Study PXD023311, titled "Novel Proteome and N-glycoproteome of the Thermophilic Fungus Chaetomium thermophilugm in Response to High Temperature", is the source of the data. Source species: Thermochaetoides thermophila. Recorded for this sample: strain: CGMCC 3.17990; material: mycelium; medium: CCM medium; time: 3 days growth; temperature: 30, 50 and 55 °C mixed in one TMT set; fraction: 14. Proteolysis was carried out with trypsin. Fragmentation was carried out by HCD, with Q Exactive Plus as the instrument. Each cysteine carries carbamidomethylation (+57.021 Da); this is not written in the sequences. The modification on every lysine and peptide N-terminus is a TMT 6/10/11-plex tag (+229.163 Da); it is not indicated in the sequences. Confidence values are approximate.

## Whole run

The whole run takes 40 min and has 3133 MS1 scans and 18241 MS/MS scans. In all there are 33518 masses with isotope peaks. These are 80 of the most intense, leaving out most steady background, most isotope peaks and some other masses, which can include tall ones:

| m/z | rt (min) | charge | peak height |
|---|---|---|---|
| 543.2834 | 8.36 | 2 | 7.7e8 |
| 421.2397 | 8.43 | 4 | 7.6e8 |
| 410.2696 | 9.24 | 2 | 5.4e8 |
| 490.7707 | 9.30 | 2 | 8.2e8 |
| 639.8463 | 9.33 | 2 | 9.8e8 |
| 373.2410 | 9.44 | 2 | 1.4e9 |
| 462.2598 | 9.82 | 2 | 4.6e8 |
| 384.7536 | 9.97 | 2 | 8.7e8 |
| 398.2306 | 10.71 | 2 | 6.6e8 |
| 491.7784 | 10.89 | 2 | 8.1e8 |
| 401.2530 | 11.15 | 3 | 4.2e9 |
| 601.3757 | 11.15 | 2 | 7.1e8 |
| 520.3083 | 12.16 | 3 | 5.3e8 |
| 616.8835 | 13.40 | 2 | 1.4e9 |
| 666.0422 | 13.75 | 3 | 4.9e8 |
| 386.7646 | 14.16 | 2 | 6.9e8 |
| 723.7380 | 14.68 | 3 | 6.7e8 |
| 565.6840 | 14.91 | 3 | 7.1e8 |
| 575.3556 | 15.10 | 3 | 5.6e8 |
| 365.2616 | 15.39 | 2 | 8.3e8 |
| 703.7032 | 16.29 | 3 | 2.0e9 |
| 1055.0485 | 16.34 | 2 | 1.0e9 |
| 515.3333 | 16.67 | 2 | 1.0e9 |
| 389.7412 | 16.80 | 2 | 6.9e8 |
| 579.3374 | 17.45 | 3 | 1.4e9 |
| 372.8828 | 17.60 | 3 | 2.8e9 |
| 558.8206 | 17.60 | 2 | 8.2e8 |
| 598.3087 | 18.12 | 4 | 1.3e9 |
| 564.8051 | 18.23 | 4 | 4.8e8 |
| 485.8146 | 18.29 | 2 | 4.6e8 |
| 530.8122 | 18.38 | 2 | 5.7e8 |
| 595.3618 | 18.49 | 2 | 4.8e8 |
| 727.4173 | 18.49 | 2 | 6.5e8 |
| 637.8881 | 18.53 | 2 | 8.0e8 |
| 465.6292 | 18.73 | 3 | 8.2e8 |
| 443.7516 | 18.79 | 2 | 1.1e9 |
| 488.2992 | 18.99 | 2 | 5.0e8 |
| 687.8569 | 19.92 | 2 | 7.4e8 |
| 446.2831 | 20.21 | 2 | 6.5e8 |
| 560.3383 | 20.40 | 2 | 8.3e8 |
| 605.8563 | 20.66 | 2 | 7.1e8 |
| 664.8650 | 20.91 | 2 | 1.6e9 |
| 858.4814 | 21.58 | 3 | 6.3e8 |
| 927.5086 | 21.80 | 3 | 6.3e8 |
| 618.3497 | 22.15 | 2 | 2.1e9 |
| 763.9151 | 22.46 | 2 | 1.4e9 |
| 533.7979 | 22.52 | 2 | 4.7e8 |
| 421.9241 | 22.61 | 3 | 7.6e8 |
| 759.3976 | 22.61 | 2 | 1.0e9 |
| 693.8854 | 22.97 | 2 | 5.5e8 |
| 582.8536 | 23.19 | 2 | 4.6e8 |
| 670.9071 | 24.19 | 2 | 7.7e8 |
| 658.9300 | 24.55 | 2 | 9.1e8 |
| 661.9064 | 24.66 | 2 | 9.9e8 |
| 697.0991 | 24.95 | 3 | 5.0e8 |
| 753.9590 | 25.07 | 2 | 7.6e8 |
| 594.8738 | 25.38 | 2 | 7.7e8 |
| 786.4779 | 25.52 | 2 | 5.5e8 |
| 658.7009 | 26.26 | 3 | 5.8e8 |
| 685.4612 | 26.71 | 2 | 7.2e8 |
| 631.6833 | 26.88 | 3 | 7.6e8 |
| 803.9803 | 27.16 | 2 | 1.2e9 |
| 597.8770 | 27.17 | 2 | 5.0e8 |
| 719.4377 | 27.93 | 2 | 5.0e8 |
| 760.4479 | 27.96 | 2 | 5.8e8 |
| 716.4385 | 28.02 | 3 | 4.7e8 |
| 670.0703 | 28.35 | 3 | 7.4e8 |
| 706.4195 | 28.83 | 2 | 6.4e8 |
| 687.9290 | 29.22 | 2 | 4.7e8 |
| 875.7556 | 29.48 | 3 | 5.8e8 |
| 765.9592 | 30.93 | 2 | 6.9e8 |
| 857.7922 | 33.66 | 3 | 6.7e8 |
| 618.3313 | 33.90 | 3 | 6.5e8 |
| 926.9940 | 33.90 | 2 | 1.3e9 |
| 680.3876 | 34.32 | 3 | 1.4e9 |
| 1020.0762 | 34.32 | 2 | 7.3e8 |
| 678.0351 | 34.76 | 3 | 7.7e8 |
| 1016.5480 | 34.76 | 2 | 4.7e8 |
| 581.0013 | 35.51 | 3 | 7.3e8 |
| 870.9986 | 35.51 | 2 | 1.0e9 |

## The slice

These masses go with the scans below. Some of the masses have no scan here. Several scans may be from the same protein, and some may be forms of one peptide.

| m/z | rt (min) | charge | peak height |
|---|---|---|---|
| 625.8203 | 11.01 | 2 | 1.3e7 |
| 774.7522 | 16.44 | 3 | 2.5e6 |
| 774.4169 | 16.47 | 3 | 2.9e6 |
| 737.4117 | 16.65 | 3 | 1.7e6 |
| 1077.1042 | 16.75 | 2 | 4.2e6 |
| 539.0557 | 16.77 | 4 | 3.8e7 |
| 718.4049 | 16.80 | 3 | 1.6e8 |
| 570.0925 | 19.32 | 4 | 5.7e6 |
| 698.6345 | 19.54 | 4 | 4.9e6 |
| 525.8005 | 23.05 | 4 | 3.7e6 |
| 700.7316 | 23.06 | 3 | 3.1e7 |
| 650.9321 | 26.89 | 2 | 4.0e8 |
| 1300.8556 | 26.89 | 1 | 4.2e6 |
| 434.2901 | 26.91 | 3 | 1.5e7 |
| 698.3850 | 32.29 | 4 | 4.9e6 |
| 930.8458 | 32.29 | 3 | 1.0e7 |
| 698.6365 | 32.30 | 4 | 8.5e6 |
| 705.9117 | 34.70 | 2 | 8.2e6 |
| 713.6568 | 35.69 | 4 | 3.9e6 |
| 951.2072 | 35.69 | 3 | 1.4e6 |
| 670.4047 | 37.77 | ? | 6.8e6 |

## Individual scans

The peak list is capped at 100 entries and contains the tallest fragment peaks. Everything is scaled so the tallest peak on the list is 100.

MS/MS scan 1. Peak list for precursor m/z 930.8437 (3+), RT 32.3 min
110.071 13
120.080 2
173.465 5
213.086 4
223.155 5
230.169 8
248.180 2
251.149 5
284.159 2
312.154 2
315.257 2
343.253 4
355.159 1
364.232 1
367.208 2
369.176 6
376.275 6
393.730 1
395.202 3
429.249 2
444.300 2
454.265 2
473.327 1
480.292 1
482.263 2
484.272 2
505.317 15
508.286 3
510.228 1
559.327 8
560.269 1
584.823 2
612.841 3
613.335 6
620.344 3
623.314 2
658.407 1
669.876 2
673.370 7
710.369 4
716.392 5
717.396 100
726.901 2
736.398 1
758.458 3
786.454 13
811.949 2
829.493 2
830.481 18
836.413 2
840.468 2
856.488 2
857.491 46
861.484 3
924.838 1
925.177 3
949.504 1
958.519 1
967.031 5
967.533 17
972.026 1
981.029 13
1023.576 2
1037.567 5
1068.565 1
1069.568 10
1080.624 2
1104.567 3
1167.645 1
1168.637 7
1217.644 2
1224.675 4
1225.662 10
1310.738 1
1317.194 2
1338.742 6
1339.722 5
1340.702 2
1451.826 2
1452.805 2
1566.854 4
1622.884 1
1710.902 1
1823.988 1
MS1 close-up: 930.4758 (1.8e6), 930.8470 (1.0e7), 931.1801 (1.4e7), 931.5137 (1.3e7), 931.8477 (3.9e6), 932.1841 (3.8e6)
Candidates, best first:
#1 ITDNLAPDVGLLDGSLHIPDEK (confidence 0.99)
Peak labels: {"376.275": "y1", "505.317": "y2", "620.344": "y3", "717.396": "y4", "830.481": "y5", "967.533": "y6", "484.272": "y6(2+)", "1080.624": "y7", "1167.645": "y8", "1224.675": "y9", "612.841": "y9(2+)", "726.901": "y11(2+)", "1622.884": "y13", "811.949": "y13(2+)", "861.484": "y14(2+)", "343.253": "b1", "444.300": "b2", "559.327": "b3", "673.370": "b4", "786.454": "b5", "857.491": "b6", "1069.568": "b8", "1168.637": "b9", "1225.662": "b10", "1338.742": "b11", "1451.826": "b12", "1566.854": "b13", "1710.902": "b15", "1823.988": "b16", "981.029": "b17(2+)", "1037.567": "b18(2+)", "958.519": "y16-18(2+)", "840.468": "b6-17", "972.026": "b17-18(2+)", "315.257": "a1", "758.458": "a5", "829.493": "a6", "924.838": "p-18(3+)", "925.177": "p-17(3+)", "213.086": "int(PD)", "223.155": "int(LH-28)", "251.149": "int(LH)", "312.154": "int(PDV)", "364.232": "int(LHI)", "369.176": "int(PDVG)", "395.202": "int(GSLH)", "482.263": "int(PDVGL)", "110.071": "imm. H", "230.169": "intact tag"}

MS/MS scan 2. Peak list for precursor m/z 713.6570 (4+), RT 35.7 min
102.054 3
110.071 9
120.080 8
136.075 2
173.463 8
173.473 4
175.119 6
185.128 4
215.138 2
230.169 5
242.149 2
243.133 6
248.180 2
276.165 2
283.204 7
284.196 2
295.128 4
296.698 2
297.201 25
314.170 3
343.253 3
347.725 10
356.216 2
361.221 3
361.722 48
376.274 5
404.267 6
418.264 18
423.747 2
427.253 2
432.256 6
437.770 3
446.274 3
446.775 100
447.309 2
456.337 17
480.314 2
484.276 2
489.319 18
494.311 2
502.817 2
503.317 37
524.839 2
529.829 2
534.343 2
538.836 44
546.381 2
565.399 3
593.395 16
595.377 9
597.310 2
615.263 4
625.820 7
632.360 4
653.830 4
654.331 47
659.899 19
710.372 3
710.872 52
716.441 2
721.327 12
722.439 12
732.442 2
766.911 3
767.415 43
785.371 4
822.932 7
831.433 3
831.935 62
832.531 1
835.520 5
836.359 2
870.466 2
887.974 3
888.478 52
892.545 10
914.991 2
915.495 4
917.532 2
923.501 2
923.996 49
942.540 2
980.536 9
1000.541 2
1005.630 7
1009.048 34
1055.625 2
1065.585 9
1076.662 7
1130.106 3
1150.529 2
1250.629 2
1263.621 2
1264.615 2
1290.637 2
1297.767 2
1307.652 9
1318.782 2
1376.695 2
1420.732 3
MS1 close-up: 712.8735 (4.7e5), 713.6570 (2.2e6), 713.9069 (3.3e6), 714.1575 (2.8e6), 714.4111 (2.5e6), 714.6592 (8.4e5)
Candidates, best first:
#1 LLHELGLALEIIGGKDCEGVTR (confidence 0.99)
Peak labels: {"175.119": "y1", "276.165": "y2", "432.256": "y4", "721.327": "y6", "836.359": "y7", "597.310": "y8(2+)", "1250.629": "y9", "625.820": "y9(2+)", "1307.652": "y10", "654.331": "y10(2+)", "1420.732": "y11", "710.872": "y11(2+)", "767.415": "y12(2+)", "831.935": "y13(2+)", "888.478": "y14(2+)", "923.996": "y15(2+)", "980.536": "y16(2+)", "1009.048": "y17(2+)", "1065.585": "y18(2+)", "1130.106": "y19(2+)", "343.253": "b1", "456.337": "b2", "593.395": "b3", "297.201": "b3(2+)", "722.439": "b4", "361.722": "b4(2+)", "835.520": "b5", "418.264": "b5(2+)", "892.545": "b6", "446.775": "b6(2+)", "1005.630": "b7", "503.317": "b7(2+)", "1076.662": "b8", "538.836": "b8(2+)", "595.377": "b9(2+)", "1318.782": "b10", "659.899": "b10(2+)", "716.441": "b11(2+)", "1290.637": "y10-17", "822.932": "y13-18(2+)", "914.991": "y15-18(2+)", "1000.541": "y17-17(2+)", "437.770": "b6-18(2+)", "494.311": "b7-18(2+)", "529.829": "b8-18(2+)", "565.399": "a3", "185.128": "int(LA)", "215.138": "int(EL-28)", "242.149": "int(GLA)", "243.133": "int(EL)", "284.196": "int(LGL)", "314.170": "int(ALE)", "356.216": "int(LEI)", "427.253": "int(LALE)", "102.054": "imm. E", "110.071": "imm. H", "230.169": "intact tag", "915.495": "y15-18(2+) isotope"}

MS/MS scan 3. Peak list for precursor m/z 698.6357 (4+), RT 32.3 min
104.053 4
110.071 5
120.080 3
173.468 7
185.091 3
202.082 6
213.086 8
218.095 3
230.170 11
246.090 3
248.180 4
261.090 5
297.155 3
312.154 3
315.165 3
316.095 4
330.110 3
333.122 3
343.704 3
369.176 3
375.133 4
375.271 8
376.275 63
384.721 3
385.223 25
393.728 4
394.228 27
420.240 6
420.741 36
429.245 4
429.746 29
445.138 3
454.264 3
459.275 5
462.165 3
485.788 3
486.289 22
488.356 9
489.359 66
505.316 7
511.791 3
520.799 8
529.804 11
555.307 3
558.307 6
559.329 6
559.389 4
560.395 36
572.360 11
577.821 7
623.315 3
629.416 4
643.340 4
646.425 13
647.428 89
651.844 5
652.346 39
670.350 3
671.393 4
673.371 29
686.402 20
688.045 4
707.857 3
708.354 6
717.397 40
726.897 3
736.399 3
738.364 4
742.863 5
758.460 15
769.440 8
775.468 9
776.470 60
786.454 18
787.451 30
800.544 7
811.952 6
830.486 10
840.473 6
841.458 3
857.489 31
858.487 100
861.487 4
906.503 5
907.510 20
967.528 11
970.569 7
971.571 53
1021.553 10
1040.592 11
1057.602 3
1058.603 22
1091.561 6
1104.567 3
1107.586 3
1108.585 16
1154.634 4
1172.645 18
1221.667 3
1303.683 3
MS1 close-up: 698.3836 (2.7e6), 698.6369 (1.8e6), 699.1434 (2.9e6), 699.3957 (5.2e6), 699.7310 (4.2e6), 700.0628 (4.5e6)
Candidates, best first:
#1 ITDNLAPDVGLLDGSLHIPDEK at M+1 (confidence 0.99)
Peak labels: {"376.275": "y1", "505.316": "y2", "717.397": "y4", "830.486": "y5", "967.528": "y6", "670.350": "y10(2+)", "726.897": "y11(2+)", "811.952": "y13(2+)", "861.487": "y14(2+)", "559.329": "b3", "673.371": "b4", "786.454": "b5", "857.489": "b6", "1107.586": "y19-18(2+)", "840.473": "b6-17", "758.460": "a5", "110.071": "imm. H", "230.170": "intact tag", "787.451": "b5 isotope", "858.487": "b6 isotope"}

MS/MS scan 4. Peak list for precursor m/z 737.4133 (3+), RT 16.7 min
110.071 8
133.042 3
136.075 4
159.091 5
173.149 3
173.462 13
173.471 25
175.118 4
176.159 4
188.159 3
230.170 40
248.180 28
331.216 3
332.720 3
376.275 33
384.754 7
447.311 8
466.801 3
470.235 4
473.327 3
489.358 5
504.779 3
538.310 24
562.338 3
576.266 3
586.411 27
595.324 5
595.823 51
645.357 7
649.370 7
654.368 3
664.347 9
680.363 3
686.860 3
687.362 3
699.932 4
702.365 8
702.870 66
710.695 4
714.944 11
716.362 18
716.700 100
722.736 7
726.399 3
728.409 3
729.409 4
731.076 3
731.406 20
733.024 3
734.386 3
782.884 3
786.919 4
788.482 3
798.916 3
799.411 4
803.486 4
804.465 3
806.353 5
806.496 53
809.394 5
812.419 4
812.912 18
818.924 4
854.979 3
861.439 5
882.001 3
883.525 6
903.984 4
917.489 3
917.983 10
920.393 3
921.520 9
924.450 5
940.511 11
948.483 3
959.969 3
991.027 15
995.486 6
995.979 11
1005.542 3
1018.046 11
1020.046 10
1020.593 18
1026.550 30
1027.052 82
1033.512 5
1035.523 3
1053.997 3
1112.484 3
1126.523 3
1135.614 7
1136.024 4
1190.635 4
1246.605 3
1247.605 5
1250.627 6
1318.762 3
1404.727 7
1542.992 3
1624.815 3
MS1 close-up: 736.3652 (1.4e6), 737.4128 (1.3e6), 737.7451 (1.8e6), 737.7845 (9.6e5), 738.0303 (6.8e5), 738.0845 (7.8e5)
Candidates, best first: unidentified

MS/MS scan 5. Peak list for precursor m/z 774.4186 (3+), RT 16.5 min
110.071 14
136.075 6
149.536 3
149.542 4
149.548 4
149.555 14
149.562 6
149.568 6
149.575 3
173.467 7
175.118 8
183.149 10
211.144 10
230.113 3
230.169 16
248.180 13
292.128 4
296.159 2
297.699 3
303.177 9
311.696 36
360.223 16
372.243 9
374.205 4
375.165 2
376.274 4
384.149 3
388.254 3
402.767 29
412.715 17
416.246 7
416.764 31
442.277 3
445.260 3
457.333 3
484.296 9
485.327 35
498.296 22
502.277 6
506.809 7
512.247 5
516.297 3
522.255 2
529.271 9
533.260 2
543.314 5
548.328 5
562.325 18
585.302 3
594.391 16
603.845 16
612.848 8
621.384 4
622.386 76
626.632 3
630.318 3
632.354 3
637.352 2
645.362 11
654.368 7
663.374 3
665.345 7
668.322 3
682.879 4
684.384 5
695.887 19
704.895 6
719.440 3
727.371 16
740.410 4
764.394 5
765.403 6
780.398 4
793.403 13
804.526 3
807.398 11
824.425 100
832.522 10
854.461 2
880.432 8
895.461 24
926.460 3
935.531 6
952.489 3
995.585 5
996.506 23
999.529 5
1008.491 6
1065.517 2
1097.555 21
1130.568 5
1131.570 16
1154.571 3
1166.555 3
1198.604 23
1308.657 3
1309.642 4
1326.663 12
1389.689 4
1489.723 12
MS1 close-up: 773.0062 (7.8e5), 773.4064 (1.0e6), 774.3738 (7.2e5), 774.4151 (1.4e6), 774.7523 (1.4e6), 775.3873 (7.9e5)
Candidates, best first:
#1 AALHPLYQTTTAPPTPEQR (confidence 0.99)
Peak labels: {"175.118": "y1", "303.177": "y2", "529.271": "y4", "630.318": "y5", "727.371": "y6", "824.425": "y7", "412.715": "y7(2+)", "895.461": "y8", "996.506": "y9", "1097.555": "y10", "1198.604": "y11", "1326.663": "y12", "1489.723": "y13", "372.243": "b2", "485.327": "b3", "622.386": "b4", "311.696": "b4(2+)", "719.440": "b5", "360.223": "b5(2+)", "832.522": "b6", "416.764": "b6(2+)", "995.585": "b7", "498.296": "b7(2+)", "562.325": "b8(2+)", "612.848": "b9(2+)", "663.374": "b10(2+)", "512.247": "y4-17", "807.398": "y7-17", "1308.657": "y12-18", "1309.642": "y12-17", "603.845": "b9-18(2+)", "654.368": "b10-18(2+)", "704.895": "b11-18(2+)", "740.410": "b12-18(2+)", "457.333": "a3", "594.391": "a4", "804.526": "a6", "183.149": "int(PL-28)", "211.144": "int(PL)", "230.113": "int(QT)", "292.128": "int(YQ)", "296.159": "int(PPT)", "374.205": "int(PLY)", "522.255": "int(PPTPE)", "110.071": "imm. H", "136.075": "imm. Y", "230.169": "intact tag"}

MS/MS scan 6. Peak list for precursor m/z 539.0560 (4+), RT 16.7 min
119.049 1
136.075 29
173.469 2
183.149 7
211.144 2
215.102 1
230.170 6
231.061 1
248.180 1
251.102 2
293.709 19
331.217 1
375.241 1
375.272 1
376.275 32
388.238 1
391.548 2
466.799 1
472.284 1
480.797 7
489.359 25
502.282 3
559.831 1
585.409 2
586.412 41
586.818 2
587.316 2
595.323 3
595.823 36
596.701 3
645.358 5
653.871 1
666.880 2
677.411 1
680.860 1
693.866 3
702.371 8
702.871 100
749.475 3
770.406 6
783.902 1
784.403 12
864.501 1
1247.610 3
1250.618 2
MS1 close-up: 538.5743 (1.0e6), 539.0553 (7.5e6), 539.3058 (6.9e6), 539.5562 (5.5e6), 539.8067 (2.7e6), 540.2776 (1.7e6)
Candidates, best first:
#1 TGNTKDDVDYPIK (confidence 0.99)
Peak labels: {"376.275": "y1", "489.359": "y2", "586.412": "y3", "293.709": "y3(2+)", "749.475": "y4", "375.241": "y4(2+)", "864.501": "y5", "331.217": "b1", "388.238": "b2", "502.282": "b3", "480.797": "b5(2+)", "595.823": "b7(2+)", "645.358": "b8(2+)", "702.871": "b9(2+)", "784.403": "b10(2+)", "472.284": "b5-17(2+)", "586.818": "b7-18(2+)", "587.316": "b7-17(2+)", "693.866": "b9-18(2+)", "183.149": "int(PI-28)", "211.144": "int(PI)", "215.102": "int(DV)", "231.061": "int(DD)", "136.075": "imm. Y", "230.170": "intact tag"}

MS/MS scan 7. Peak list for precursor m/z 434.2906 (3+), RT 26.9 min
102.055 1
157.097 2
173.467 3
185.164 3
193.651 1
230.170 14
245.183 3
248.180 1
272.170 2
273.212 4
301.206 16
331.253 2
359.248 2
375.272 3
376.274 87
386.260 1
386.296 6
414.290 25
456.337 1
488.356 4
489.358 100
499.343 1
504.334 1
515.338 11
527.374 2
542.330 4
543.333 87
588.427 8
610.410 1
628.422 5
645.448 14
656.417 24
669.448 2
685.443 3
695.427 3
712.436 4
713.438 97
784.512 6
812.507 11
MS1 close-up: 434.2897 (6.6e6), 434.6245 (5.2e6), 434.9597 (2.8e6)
Candidates, best first:
#1 AIELGVLK (confidence 0.99)
Peak labels: {"376.274": "y1", "489.358": "y2", "245.183": "y2(2+)", "588.427": "y3", "645.448": "y4", "301.206": "b1", "414.290": "b2", "543.333": "b3", "656.417": "b4", "713.438": "b5", "812.507": "b6", "359.248": "y1-17", "628.422": "y4-17", "695.427": "b5-18", "273.212": "a1", "386.296": "a2", "515.338": "a3", "685.443": "a5", "784.512": "a6", "157.097": "int(GV)", "102.055": "imm. E", "230.170": "intact tag"}

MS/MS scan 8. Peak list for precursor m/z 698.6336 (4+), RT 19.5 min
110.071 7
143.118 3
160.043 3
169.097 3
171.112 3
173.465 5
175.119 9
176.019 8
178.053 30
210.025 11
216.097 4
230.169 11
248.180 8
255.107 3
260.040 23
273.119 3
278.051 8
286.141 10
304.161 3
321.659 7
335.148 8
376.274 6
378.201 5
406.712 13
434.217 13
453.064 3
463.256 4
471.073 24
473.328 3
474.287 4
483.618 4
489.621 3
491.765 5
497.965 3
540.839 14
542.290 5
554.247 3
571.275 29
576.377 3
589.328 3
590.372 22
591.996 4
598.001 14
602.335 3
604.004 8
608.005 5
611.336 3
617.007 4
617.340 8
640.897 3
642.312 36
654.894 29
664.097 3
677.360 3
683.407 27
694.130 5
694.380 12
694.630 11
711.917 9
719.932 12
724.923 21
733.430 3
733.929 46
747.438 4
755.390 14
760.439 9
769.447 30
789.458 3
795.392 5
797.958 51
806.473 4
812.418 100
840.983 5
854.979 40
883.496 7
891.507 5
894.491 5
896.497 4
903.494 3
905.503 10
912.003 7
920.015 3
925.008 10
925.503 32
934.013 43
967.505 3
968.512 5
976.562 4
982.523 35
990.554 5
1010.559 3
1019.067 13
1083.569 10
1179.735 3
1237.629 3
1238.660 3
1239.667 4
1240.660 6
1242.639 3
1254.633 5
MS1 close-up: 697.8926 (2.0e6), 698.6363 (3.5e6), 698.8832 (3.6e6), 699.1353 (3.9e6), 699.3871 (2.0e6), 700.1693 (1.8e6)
Candidates, best first:
#1 GLLRPGGTVVEGTAGNTGIGLAHVCR (confidence 0.99)
Peak labels: {"175.119": "y1", "335.148": "y2", "434.217": "y3", "571.275": "y4", "286.141": "y4(2+)", "642.312": "y5", "321.659": "y5(2+)", "755.390": "y6", "378.201": "y6(2+)", "812.418": "y7", "406.712": "y7(2+)", "925.503": "y8", "463.256": "y8(2+)", "982.523": "y9", "491.765": "y9(2+)", "1083.569": "y10", "542.290": "y10(2+)", "1254.633": "y12", "540.839": "b9(2+)", "1179.735": "b10", "590.372": "b10(2+)", "654.894": "b11(2+)", "683.407": "b12(2+)", "733.929": "b13(2+)", "769.447": "b14(2+)", "797.958": "b15(2+)", "854.979": "b16(2+)", "905.503": "b17(2+)", "934.013": "b18(2+)", "990.554": "b19(2+)", "1019.067": "b20(2+)", "554.247": "y4-17", "795.392": "y7-17", "724.923": "b13-18(2+)", "760.439": "b14-18(2+)", "896.497": "b17-18(2+)", "925.008": "b18-18(2+)", "1010.559": "b20-17(2+)", "694.130": "p-18(4+)", "694.380": "p-17(4+)", "143.118": "int(GI-28)", "171.112": "int(GI)", "216.097": "int(NT)", "255.107": "int(GNT-18)", "273.119": "int(GNT)", "110.071": "imm. H", "230.169": "intact tag", "694.630": "p-17(4+) isotope"}

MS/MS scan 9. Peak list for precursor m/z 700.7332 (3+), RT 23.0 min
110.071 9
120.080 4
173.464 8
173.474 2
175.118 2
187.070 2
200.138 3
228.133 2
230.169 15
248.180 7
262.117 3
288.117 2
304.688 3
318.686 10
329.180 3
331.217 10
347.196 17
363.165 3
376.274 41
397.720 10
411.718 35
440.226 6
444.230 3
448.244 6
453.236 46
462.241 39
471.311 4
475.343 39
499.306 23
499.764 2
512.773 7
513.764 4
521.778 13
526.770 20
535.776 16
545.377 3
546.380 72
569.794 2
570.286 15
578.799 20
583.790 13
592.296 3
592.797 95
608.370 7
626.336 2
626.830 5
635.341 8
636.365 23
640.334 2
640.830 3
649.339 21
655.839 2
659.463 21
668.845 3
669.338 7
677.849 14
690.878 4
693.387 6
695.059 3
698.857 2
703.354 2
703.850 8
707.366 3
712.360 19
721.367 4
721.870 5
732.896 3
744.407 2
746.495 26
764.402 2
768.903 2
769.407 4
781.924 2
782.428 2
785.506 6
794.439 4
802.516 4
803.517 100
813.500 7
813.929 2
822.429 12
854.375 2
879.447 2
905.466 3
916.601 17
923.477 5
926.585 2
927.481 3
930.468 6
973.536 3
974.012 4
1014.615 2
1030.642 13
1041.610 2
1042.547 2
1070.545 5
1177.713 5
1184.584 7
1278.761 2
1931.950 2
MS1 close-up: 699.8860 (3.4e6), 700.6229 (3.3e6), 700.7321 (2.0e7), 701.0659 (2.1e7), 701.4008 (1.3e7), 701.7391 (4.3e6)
Candidates, best first:
#1 TPAHGETFNIGSIAVK (confidence 0.99)
Peak labels: {"376.274": "y1", "475.343": "y2", "546.380": "y3", "659.463": "y4", "746.495": "y5", "803.517": "y6", "916.601": "y7", "1030.642": "y8", "1177.713": "y9", "1278.761": "y10", "331.217": "b1", "499.306": "b3", "636.365": "b4", "318.686": "b4(2+)", "693.387": "b5", "347.196": "b5(2+)", "822.429": "b6", "411.718": "b6(2+)", "923.477": "b7", "462.241": "b7(2+)", "1070.545": "b8", "535.776": "b8(2+)", "1184.584": "b9", "592.797": "b9(2+)", "649.339": "b10(2+)", "677.849": "b11(2+)", "721.367": "b12(2+)", "785.506": "y6-18", "905.466": "b7-18", "453.236": "b7-18(2+)", "526.770": "b8-18(2+)", "583.790": "b9-18(2+)", "640.334": "b10-18(2+)", "640.830": "b10-17(2+)", "668.845": "b11-18(2+)", "669.338": "b11-17(2+)", "712.360": "b12-18(2+)", "768.903": "b13-18(2+)", "471.311": "a3", "608.370": "a4", "794.439": "a6", "1042.547": "a8", "695.059": "p-17(3+)", "187.070": "int(GE)", "200.138": "int(NI-28)", "228.133": "int(NI)", "262.117": "int(FN)", "288.117": "int(GET)", "329.180": "int(GSIA)", "363.165": "int(TFN)", "110.071": "imm. H", "120.080": "imm. F", "230.169": "intact tag", "721.870": "b12(2+) isotope", "769.407": "b13-18(2+) isotope"}

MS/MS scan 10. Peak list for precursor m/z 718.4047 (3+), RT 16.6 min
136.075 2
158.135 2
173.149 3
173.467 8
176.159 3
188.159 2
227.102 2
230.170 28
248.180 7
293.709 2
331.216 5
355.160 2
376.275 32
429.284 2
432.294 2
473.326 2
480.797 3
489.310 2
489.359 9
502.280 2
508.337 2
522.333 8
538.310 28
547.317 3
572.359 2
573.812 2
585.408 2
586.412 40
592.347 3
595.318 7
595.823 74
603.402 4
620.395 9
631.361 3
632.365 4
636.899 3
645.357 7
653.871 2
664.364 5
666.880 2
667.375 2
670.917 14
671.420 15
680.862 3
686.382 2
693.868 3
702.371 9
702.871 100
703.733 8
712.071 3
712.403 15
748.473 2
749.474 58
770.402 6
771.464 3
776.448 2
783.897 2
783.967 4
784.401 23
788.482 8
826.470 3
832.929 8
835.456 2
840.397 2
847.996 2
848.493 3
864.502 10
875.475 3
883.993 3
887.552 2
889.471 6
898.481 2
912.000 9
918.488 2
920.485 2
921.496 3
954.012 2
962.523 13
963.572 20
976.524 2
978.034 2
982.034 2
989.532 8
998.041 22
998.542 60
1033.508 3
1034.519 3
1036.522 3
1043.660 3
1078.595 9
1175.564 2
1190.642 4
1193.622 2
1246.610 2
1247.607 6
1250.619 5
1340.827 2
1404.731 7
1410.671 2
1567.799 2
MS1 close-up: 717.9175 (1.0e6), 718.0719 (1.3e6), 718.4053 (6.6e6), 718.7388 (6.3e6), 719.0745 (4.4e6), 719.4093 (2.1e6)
The same neutral mass as scan 6, at another charge and at about the same time. The peaks in common include scan 6's b9(2+), b10(2+), y1, y2, y3, y3(2+), y4 and y5.
Candidates, best first:
#1 TGNTKDDVDYPIK (confidence 0.99)
Peak labels: {"376.275": "y1", "489.359": "y2", "586.412": "y3", "293.709": "y3(2+)", "749.474": "y4", "864.502": "y5", "963.572": "y6", "1078.595": "y7", "1193.622": "y8", "826.470": "y10(2+)", "912.000": "y12(2+)", "331.216": "b1", "502.280": "b3", "480.797": "b5(2+)", "538.310": "b6(2+)", "1190.642": "b7", "595.823": "b7(2+)", "645.357": "b8(2+)", "1404.731": "b9", "702.871": "b9(2+)", "1567.799": "b10", "784.401": "b10(2+)", "832.929": "b11(2+)", "889.471": "b12(2+)", "693.868": "b9-18(2+)", "712.403": "p-18(3+)", "136.075": "imm. Y", "230.170": "intact tag"}

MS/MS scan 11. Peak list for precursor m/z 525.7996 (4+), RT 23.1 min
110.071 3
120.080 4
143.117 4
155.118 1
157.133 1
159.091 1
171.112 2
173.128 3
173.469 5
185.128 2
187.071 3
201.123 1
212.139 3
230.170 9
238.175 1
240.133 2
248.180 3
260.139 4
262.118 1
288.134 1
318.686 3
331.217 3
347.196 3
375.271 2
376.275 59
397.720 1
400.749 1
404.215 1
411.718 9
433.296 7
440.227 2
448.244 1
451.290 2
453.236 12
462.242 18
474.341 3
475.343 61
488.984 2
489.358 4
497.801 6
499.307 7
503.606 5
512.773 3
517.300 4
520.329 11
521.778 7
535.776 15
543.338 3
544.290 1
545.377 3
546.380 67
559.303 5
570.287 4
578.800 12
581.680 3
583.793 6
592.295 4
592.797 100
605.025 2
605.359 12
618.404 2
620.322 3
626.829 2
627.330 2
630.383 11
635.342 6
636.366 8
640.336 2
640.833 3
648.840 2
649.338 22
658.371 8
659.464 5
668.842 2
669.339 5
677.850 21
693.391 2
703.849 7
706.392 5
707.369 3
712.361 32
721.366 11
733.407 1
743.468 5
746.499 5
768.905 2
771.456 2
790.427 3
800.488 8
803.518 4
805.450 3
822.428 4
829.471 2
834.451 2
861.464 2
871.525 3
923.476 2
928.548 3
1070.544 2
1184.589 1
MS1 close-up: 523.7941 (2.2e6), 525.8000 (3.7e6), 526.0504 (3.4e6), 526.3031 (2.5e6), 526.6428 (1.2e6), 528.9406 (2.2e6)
Same neutral mass as scan 9, at another charge and at about the same time. Recurring here: scan 9's b11(2+), b12(2+), y1, y2, y3, y4, y5 and y6.
Candidates, best first:
#1 TPAHGETFNIGSIAVK (confidence 0.99)
Peak labels: {"376.275": "y1", "475.343": "y2", "238.175": "y2(2+)", "546.380": "y3", "659.464": "y4", "746.499": "y5", "803.518": "y6", "331.217": "b1", "499.307": "b3", "636.366": "b4", "318.686": "b4(2+)", "693.391": "b5", "347.196": "b5(2+)", "822.428": "b6", "411.718": "b6(2+)", "923.476": "b7", "462.242": "b7(2+)", "1070.544": "b8", "535.776": "b8(2+)", "1184.589": "b9", "592.797": "b9(2+)", "649.338": "b10(2+)", "677.850": "b11(2+)", "721.366": "b12(2+)", "453.236": "b7-18(2+)", "583.793": "b9-18(2+)", "640.336": "b10-18(2+)", "668.842": "b11-18(2+)", "669.339": "b11-17(2+)", "712.361": "b12-18(2+)", "768.905": "b13-18(2+)", "143.117": "int(IG-28)", "157.133": "int(IA-28)", "171.112": "int(IG)", "173.128": "int(SI-28)", "185.128": "int(IA)", "187.071": "int(GE)", "201.123": "int(SI)", "262.118": "int(FN)", "110.071": "imm. H", "120.080": "imm. F", "230.170": "intact tag", "640.833": "b10-18(2+) isotope"}

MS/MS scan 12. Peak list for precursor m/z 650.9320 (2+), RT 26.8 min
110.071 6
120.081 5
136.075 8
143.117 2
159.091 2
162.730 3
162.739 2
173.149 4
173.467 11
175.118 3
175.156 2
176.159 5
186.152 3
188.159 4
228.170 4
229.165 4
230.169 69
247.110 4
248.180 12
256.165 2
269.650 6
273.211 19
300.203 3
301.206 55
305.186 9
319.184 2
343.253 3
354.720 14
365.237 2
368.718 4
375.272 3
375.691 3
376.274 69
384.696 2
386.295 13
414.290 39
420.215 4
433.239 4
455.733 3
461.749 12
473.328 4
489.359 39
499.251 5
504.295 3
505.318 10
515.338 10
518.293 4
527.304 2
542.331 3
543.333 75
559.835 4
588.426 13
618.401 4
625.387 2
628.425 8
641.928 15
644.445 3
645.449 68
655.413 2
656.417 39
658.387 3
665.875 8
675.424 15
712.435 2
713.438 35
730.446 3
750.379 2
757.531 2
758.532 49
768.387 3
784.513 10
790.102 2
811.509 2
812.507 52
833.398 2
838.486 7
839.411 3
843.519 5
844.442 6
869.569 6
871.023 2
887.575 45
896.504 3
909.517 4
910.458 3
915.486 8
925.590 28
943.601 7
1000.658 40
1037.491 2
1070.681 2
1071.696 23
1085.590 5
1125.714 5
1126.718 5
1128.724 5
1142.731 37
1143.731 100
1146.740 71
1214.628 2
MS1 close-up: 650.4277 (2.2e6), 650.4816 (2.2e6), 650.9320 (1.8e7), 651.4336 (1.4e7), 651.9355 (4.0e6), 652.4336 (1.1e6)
Same neutral mass as scan 7, at another charge and at about the same time. Recurring here: scan 7's b3, b4, b5, b6, y1, y2, y3 and y4.
Candidates, best first:
#1 AIELGVLK (confidence 0.99)
Peak labels: {"376.274": "y1", "489.359": "y2", "588.426": "y3", "645.449": "y4", "758.532": "y5", "887.575": "y6", "1000.658": "y7", "301.206": "b1", "414.290": "b2", "543.333": "b3", "656.417": "b4", "713.438": "b5", "812.507": "b6", "925.590": "b7", "628.425": "y4-17", "869.569": "y6-18", "273.211": "a1", "386.295": "a2", "515.338": "a3", "784.513": "a6", "641.928": "p-18(2+)", "230.169": "intact tag"}

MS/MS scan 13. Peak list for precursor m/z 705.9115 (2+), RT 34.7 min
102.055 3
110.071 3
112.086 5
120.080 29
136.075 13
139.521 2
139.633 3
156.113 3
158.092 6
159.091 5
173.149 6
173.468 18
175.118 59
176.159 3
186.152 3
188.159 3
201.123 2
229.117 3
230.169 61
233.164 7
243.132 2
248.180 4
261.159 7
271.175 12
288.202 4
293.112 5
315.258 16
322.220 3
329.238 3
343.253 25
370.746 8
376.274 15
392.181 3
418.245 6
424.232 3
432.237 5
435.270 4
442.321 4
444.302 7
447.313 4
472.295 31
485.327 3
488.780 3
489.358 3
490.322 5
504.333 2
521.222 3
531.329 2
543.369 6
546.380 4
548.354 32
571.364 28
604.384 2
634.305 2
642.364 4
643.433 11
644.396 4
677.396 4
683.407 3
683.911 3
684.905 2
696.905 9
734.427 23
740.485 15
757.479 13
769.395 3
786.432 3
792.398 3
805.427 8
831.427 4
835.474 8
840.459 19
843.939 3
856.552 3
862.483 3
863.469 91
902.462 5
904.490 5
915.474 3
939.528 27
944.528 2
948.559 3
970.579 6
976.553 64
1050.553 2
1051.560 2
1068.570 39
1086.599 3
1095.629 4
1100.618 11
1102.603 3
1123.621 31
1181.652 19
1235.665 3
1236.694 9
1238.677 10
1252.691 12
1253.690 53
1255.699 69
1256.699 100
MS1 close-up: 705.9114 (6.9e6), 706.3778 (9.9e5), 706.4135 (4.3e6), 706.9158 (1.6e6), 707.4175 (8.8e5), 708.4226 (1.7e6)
Candidates, best first:
#1 LEVYELFLR (confidence 0.99)
Peak labels: {"175.118": "y1", "288.202": "y2", "435.270": "y3", "548.354": "y4", "677.396": "y5", "840.459": "y6", "939.528": "y7", "1068.570": "y8", "343.253": "b1", "472.295": "b2", "571.364": "b3", "734.427": "b4", "863.469": "b5", "976.553": "b6", "1123.621": "b7", "1236.694": "b8", "158.092": "y1-17", "271.175": "y2-17", "418.245": "y3-17", "531.329": "y4-17", "1050.553": "y8-18", "315.258": "a1", "444.302": "a2", "543.369": "a3", "835.474": "a5", "948.559": "a6", "1095.629": "a7", "696.905": "p-18(2+)", "201.123": "int(EV-28)", "229.117": "int(EV)", "233.164": "int(LF-28)", "243.132": "int(EL)", "261.159": "int(LF)", "293.112": "int(YE)", "392.181": "int(EVY)", "521.222": "int(EVYE)", "102.055": "imm. E", "112.086": "imm. R-17", "120.080": "imm. F", "136.075": "imm. Y", "230.169": "intact tag", "1051.560": "y8-18 isotope"}

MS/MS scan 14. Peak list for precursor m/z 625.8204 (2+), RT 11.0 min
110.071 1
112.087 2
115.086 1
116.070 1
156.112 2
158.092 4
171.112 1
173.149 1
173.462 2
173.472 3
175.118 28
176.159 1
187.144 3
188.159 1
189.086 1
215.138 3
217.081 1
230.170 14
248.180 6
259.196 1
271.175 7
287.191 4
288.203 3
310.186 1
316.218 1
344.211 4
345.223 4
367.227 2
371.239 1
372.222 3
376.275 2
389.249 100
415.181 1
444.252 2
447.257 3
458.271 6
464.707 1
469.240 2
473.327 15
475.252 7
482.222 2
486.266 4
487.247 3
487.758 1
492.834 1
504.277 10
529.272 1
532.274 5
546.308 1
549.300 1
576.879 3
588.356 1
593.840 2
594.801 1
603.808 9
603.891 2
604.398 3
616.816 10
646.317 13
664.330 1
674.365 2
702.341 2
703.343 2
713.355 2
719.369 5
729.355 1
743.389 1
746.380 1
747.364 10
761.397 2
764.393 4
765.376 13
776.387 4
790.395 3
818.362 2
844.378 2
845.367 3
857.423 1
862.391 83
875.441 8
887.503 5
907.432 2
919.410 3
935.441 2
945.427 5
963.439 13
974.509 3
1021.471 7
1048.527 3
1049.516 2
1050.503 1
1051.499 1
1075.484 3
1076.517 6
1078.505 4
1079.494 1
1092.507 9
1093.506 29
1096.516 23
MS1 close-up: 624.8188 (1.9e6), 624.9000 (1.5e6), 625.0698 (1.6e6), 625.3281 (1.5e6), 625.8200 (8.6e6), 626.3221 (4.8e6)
Candidates, best first:
#1 GGMGNTN[+0.9840]TLR (confidence 0.99)
Peak labels: {"175.118": "y1", "288.203": "y2", "389.249": "y3", "504.277": "y4", "719.369": "y6", "776.387": "y7", "907.432": "y8", "287.191": "b1", "344.211": "b2", "475.252": "b3", "532.274": "b4", "646.317": "b5", "747.364": "b6", "862.391": "b7", "963.439": "b8", "1076.517": "b9", "158.092": "y1-17", "271.175": "y2-17", "371.239": "y3-18", "372.222": "y3-17", "486.266": "y4-18", "487.247": "y4-17", "702.341": "y6-17", "729.355": "b6-18", "844.378": "b7-18", "845.367": "b7-17", "945.427": "b8-18", "259.196": "a1", "316.218": "a2", "447.257": "a3", "935.441": "a8", "1048.527": "a9", "616.816": "p-18(2+)", "187.144": "int(TL-28)", "189.086": "int(TN[+0.9840]-28)", "215.138": "int(TL)", "217.081": "int(TN[+0.9840])", "112.087": "imm. R-17", "230.170": "intact tag"}

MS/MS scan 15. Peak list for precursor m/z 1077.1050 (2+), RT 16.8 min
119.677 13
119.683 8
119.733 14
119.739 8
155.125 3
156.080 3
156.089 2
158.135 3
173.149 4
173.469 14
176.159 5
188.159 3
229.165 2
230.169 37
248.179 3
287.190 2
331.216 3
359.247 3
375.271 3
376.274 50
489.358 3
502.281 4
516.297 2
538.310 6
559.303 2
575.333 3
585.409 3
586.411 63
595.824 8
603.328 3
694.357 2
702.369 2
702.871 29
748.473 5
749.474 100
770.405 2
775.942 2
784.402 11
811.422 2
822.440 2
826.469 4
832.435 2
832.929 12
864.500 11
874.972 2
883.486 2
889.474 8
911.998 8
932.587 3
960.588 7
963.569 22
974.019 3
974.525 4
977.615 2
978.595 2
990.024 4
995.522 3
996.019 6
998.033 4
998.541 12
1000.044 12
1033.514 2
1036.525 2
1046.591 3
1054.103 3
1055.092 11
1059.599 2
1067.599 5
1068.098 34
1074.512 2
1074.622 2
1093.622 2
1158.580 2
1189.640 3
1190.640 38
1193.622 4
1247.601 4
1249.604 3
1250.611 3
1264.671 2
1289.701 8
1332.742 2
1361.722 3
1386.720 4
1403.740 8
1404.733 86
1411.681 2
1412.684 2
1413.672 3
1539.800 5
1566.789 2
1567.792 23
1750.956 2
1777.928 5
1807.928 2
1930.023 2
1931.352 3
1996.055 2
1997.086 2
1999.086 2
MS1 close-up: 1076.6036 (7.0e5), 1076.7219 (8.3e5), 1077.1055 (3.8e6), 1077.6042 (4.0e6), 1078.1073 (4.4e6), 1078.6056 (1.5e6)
The same neutral mass as scan 6, at another charge and at about the same time. The peaks in common include that scan's b7(2+), b9(2+), b10(2+), y1, y2, y3, y4 and y5.
Candidates, best first:
#1 TGNTKDDVDYPIK (confidence 0.99)
Peak labels: {"376.274": "y1", "489.358": "y2", "586.411": "y3", "749.474": "y4", "864.500": "y5", "963.569": "y6", "1193.622": "y8", "775.942": "y9(2+)", "826.469": "y10(2+)", "883.486": "y11(2+)", "911.998": "y12(2+)", "331.216": "b1", "502.281": "b3", "603.328": "b4", "960.588": "b5", "538.310": "b6(2+)", "1190.640": "b7", "595.824": "b7(2+)", "1289.701": "b8", "1404.733": "b9", "702.871": "b9(2+)", "1567.792": "b10", "784.402": "b10(2+)", "832.929": "b11(2+)", "1777.928": "b12", "889.474": "b12(2+)", "359.247": "y1-17", "874.972": "y11-17(2+)", "1386.720": "b9-18", "694.357": "b9-17(2+)", "575.333": "a4", "932.587": "a5", "1539.800": "a10", "1068.098": "p-18(2+)", "230.169": "intact tag"}

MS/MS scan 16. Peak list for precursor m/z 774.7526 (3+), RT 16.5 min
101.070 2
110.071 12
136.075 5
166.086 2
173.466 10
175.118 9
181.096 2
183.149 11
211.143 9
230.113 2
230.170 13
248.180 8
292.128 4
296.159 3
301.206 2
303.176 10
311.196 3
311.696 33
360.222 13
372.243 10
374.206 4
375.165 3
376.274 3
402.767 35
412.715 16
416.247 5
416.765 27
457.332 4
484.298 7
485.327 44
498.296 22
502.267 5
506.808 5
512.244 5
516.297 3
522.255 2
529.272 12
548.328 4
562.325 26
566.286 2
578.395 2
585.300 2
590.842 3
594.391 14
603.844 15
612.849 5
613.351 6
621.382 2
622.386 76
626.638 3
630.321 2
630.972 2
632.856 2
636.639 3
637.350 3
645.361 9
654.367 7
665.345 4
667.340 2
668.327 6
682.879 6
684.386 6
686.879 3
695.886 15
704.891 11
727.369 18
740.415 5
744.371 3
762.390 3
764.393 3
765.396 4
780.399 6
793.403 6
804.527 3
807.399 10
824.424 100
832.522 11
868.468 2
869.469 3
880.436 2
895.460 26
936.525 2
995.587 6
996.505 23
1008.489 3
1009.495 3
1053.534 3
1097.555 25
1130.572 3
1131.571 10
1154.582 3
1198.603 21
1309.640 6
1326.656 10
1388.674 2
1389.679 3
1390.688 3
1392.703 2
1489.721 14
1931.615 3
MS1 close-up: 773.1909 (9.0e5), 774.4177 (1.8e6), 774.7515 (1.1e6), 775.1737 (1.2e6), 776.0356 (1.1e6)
Candidates, best first:
#1 AALHPLYQTTTAPPTPEQR at M+1 (confidence 0.99)
Peak labels: {"175.118": "y1", "303.176": "y2", "529.272": "y4", "630.321": "y5", "727.369": "y6", "824.424": "y7", "412.715": "y7(2+)", "895.460": "y8", "996.505": "y9", "1097.555": "y10", "1198.603": "y11", "1326.656": "y12", "1489.721": "y13", "301.206": "b1", "372.243": "b2", "485.327": "b3", "622.386": "b4", "311.696": "b4(2+)", "360.222": "b5(2+)", "832.522": "b6", "416.765": "b6(2+)", "995.587": "b7", "498.296": "b7(2+)", "562.325": "b8(2+)", "612.849": "b9(2+)", "512.244": "y4-17", "807.399": "y7-17", "1309.640": "y12-17", "603.844": "b9-18(2+)", "654.367": "b10-18(2+)", "704.891": "b11-18(2+)", "740.415": "b12-18(2+)", "457.332": "a3", "594.391": "a4", "804.527": "a6", "183.149": "int(PL-28)", "211.143": "int(PL)", "230.113": "int(QT)", "292.128": "int(YQ)", "296.159": "int(PPT)", "374.206": "int(PLY)", "502.267": "int(PLYQ)", "522.255": "int(PPTPE)", "101.070": "imm. Q", "110.071": "imm. H", "136.075": "imm. Y", "230.170": "intact tag", "613.351": "b9(2+) isotope"}

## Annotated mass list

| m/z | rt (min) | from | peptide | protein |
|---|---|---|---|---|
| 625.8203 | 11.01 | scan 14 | GGMGNTN[+0.9840]TLR | Pyruvate kinase (G0S2N6) |
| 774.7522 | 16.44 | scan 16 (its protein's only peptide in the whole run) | AALHPLYQTTTAPPTPEQR at M+1 | pH-response regulator protein palC (G0SCK1) (rests on one peptide) |
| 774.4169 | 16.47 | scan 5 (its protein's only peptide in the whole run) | AALHPLYQTTTAPPTPEQR | pH-response regulator protein palC (G0SCK1) (rests on one peptide) |
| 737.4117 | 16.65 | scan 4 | unknown | - |
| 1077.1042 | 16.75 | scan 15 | TGNTKDDVDYPIK | Pyruvate kinase (G0S2N6) |
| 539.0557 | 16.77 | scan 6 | TGNTKDDVDYPIK | Pyruvate kinase (G0S2N6) |
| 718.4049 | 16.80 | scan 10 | TGNTKDDVDYPIK | Pyruvate kinase (G0S2N6) |
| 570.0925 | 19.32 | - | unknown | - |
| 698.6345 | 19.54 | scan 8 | GLLRPGGTVVEGTAGNTGIGLAHVCR | Cysteine synthase 1 (G0SHG2) |
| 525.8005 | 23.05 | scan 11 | TPAHGETFNIGSIAVK | hydroxyacylglutathione hydrolase (G0SGE8) |
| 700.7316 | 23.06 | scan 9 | TPAHGETFNIGSIAVK | hydroxyacylglutathione hydrolase (G0SGE8) |
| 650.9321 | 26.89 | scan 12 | AIELGVLK | Pyruvate kinase (G0S2N6) |
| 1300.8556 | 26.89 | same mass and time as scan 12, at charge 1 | AIELGVLK | Pyruvate kinase (G0S2N6) |
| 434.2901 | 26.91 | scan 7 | AIELGVLK | Pyruvate kinase (G0S2N6) |
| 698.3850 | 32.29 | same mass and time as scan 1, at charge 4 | ITDNLAPDVGLLDGSLHIPDEK | Cysteine synthase 1 (G0SHG2) |
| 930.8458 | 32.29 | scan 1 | ITDNLAPDVGLLDGSLHIPDEK | Cysteine synthase 1 (G0SHG2) |
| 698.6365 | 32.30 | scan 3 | ITDNLAPDVGLLDGSLHIPDEK at M+1 | Cysteine synthase 1 (G0SHG2) |
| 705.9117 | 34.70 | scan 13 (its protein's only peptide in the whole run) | LEVYELFLR | MMS19 nucleotide excision repair protein (G0S092) (rests on one peptide) |
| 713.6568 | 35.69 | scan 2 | LLHELGLALEIIGGKDCEGVTR | hydroxyacylglutathione hydrolase (G0SGE8) |
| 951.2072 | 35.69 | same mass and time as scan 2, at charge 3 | LLHELGLALEIIGGKDCEGVTR | hydroxyacylglutathione hydrolase (G0SGE8) |
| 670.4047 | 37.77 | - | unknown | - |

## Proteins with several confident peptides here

- Scans 1, 3 and 8: 2 peptides of Cysteine synthase 1 (CTHT_0069910, G0SHG2, Chaetomium thermophilum). These scans cover residues 93-118 and 273-294 of its 375 residues.
- Scans 2, 9 and 11: 2 peptides of hydroxyacylglutathione hydrolase (CTHT_0066070, G0SGE8, Chaetomium thermophilum). These scans cover residues 73-110 of its 511 residues.
- Scans 6, 7, 10, 12, 14 and 15: 3 peptides of Pyruvate kinase (CTHT_0017880, G0S2N6, Chaetomium thermophilum). These scans cover residues 105-117, 484-491 and 504-513 of its 528 residues.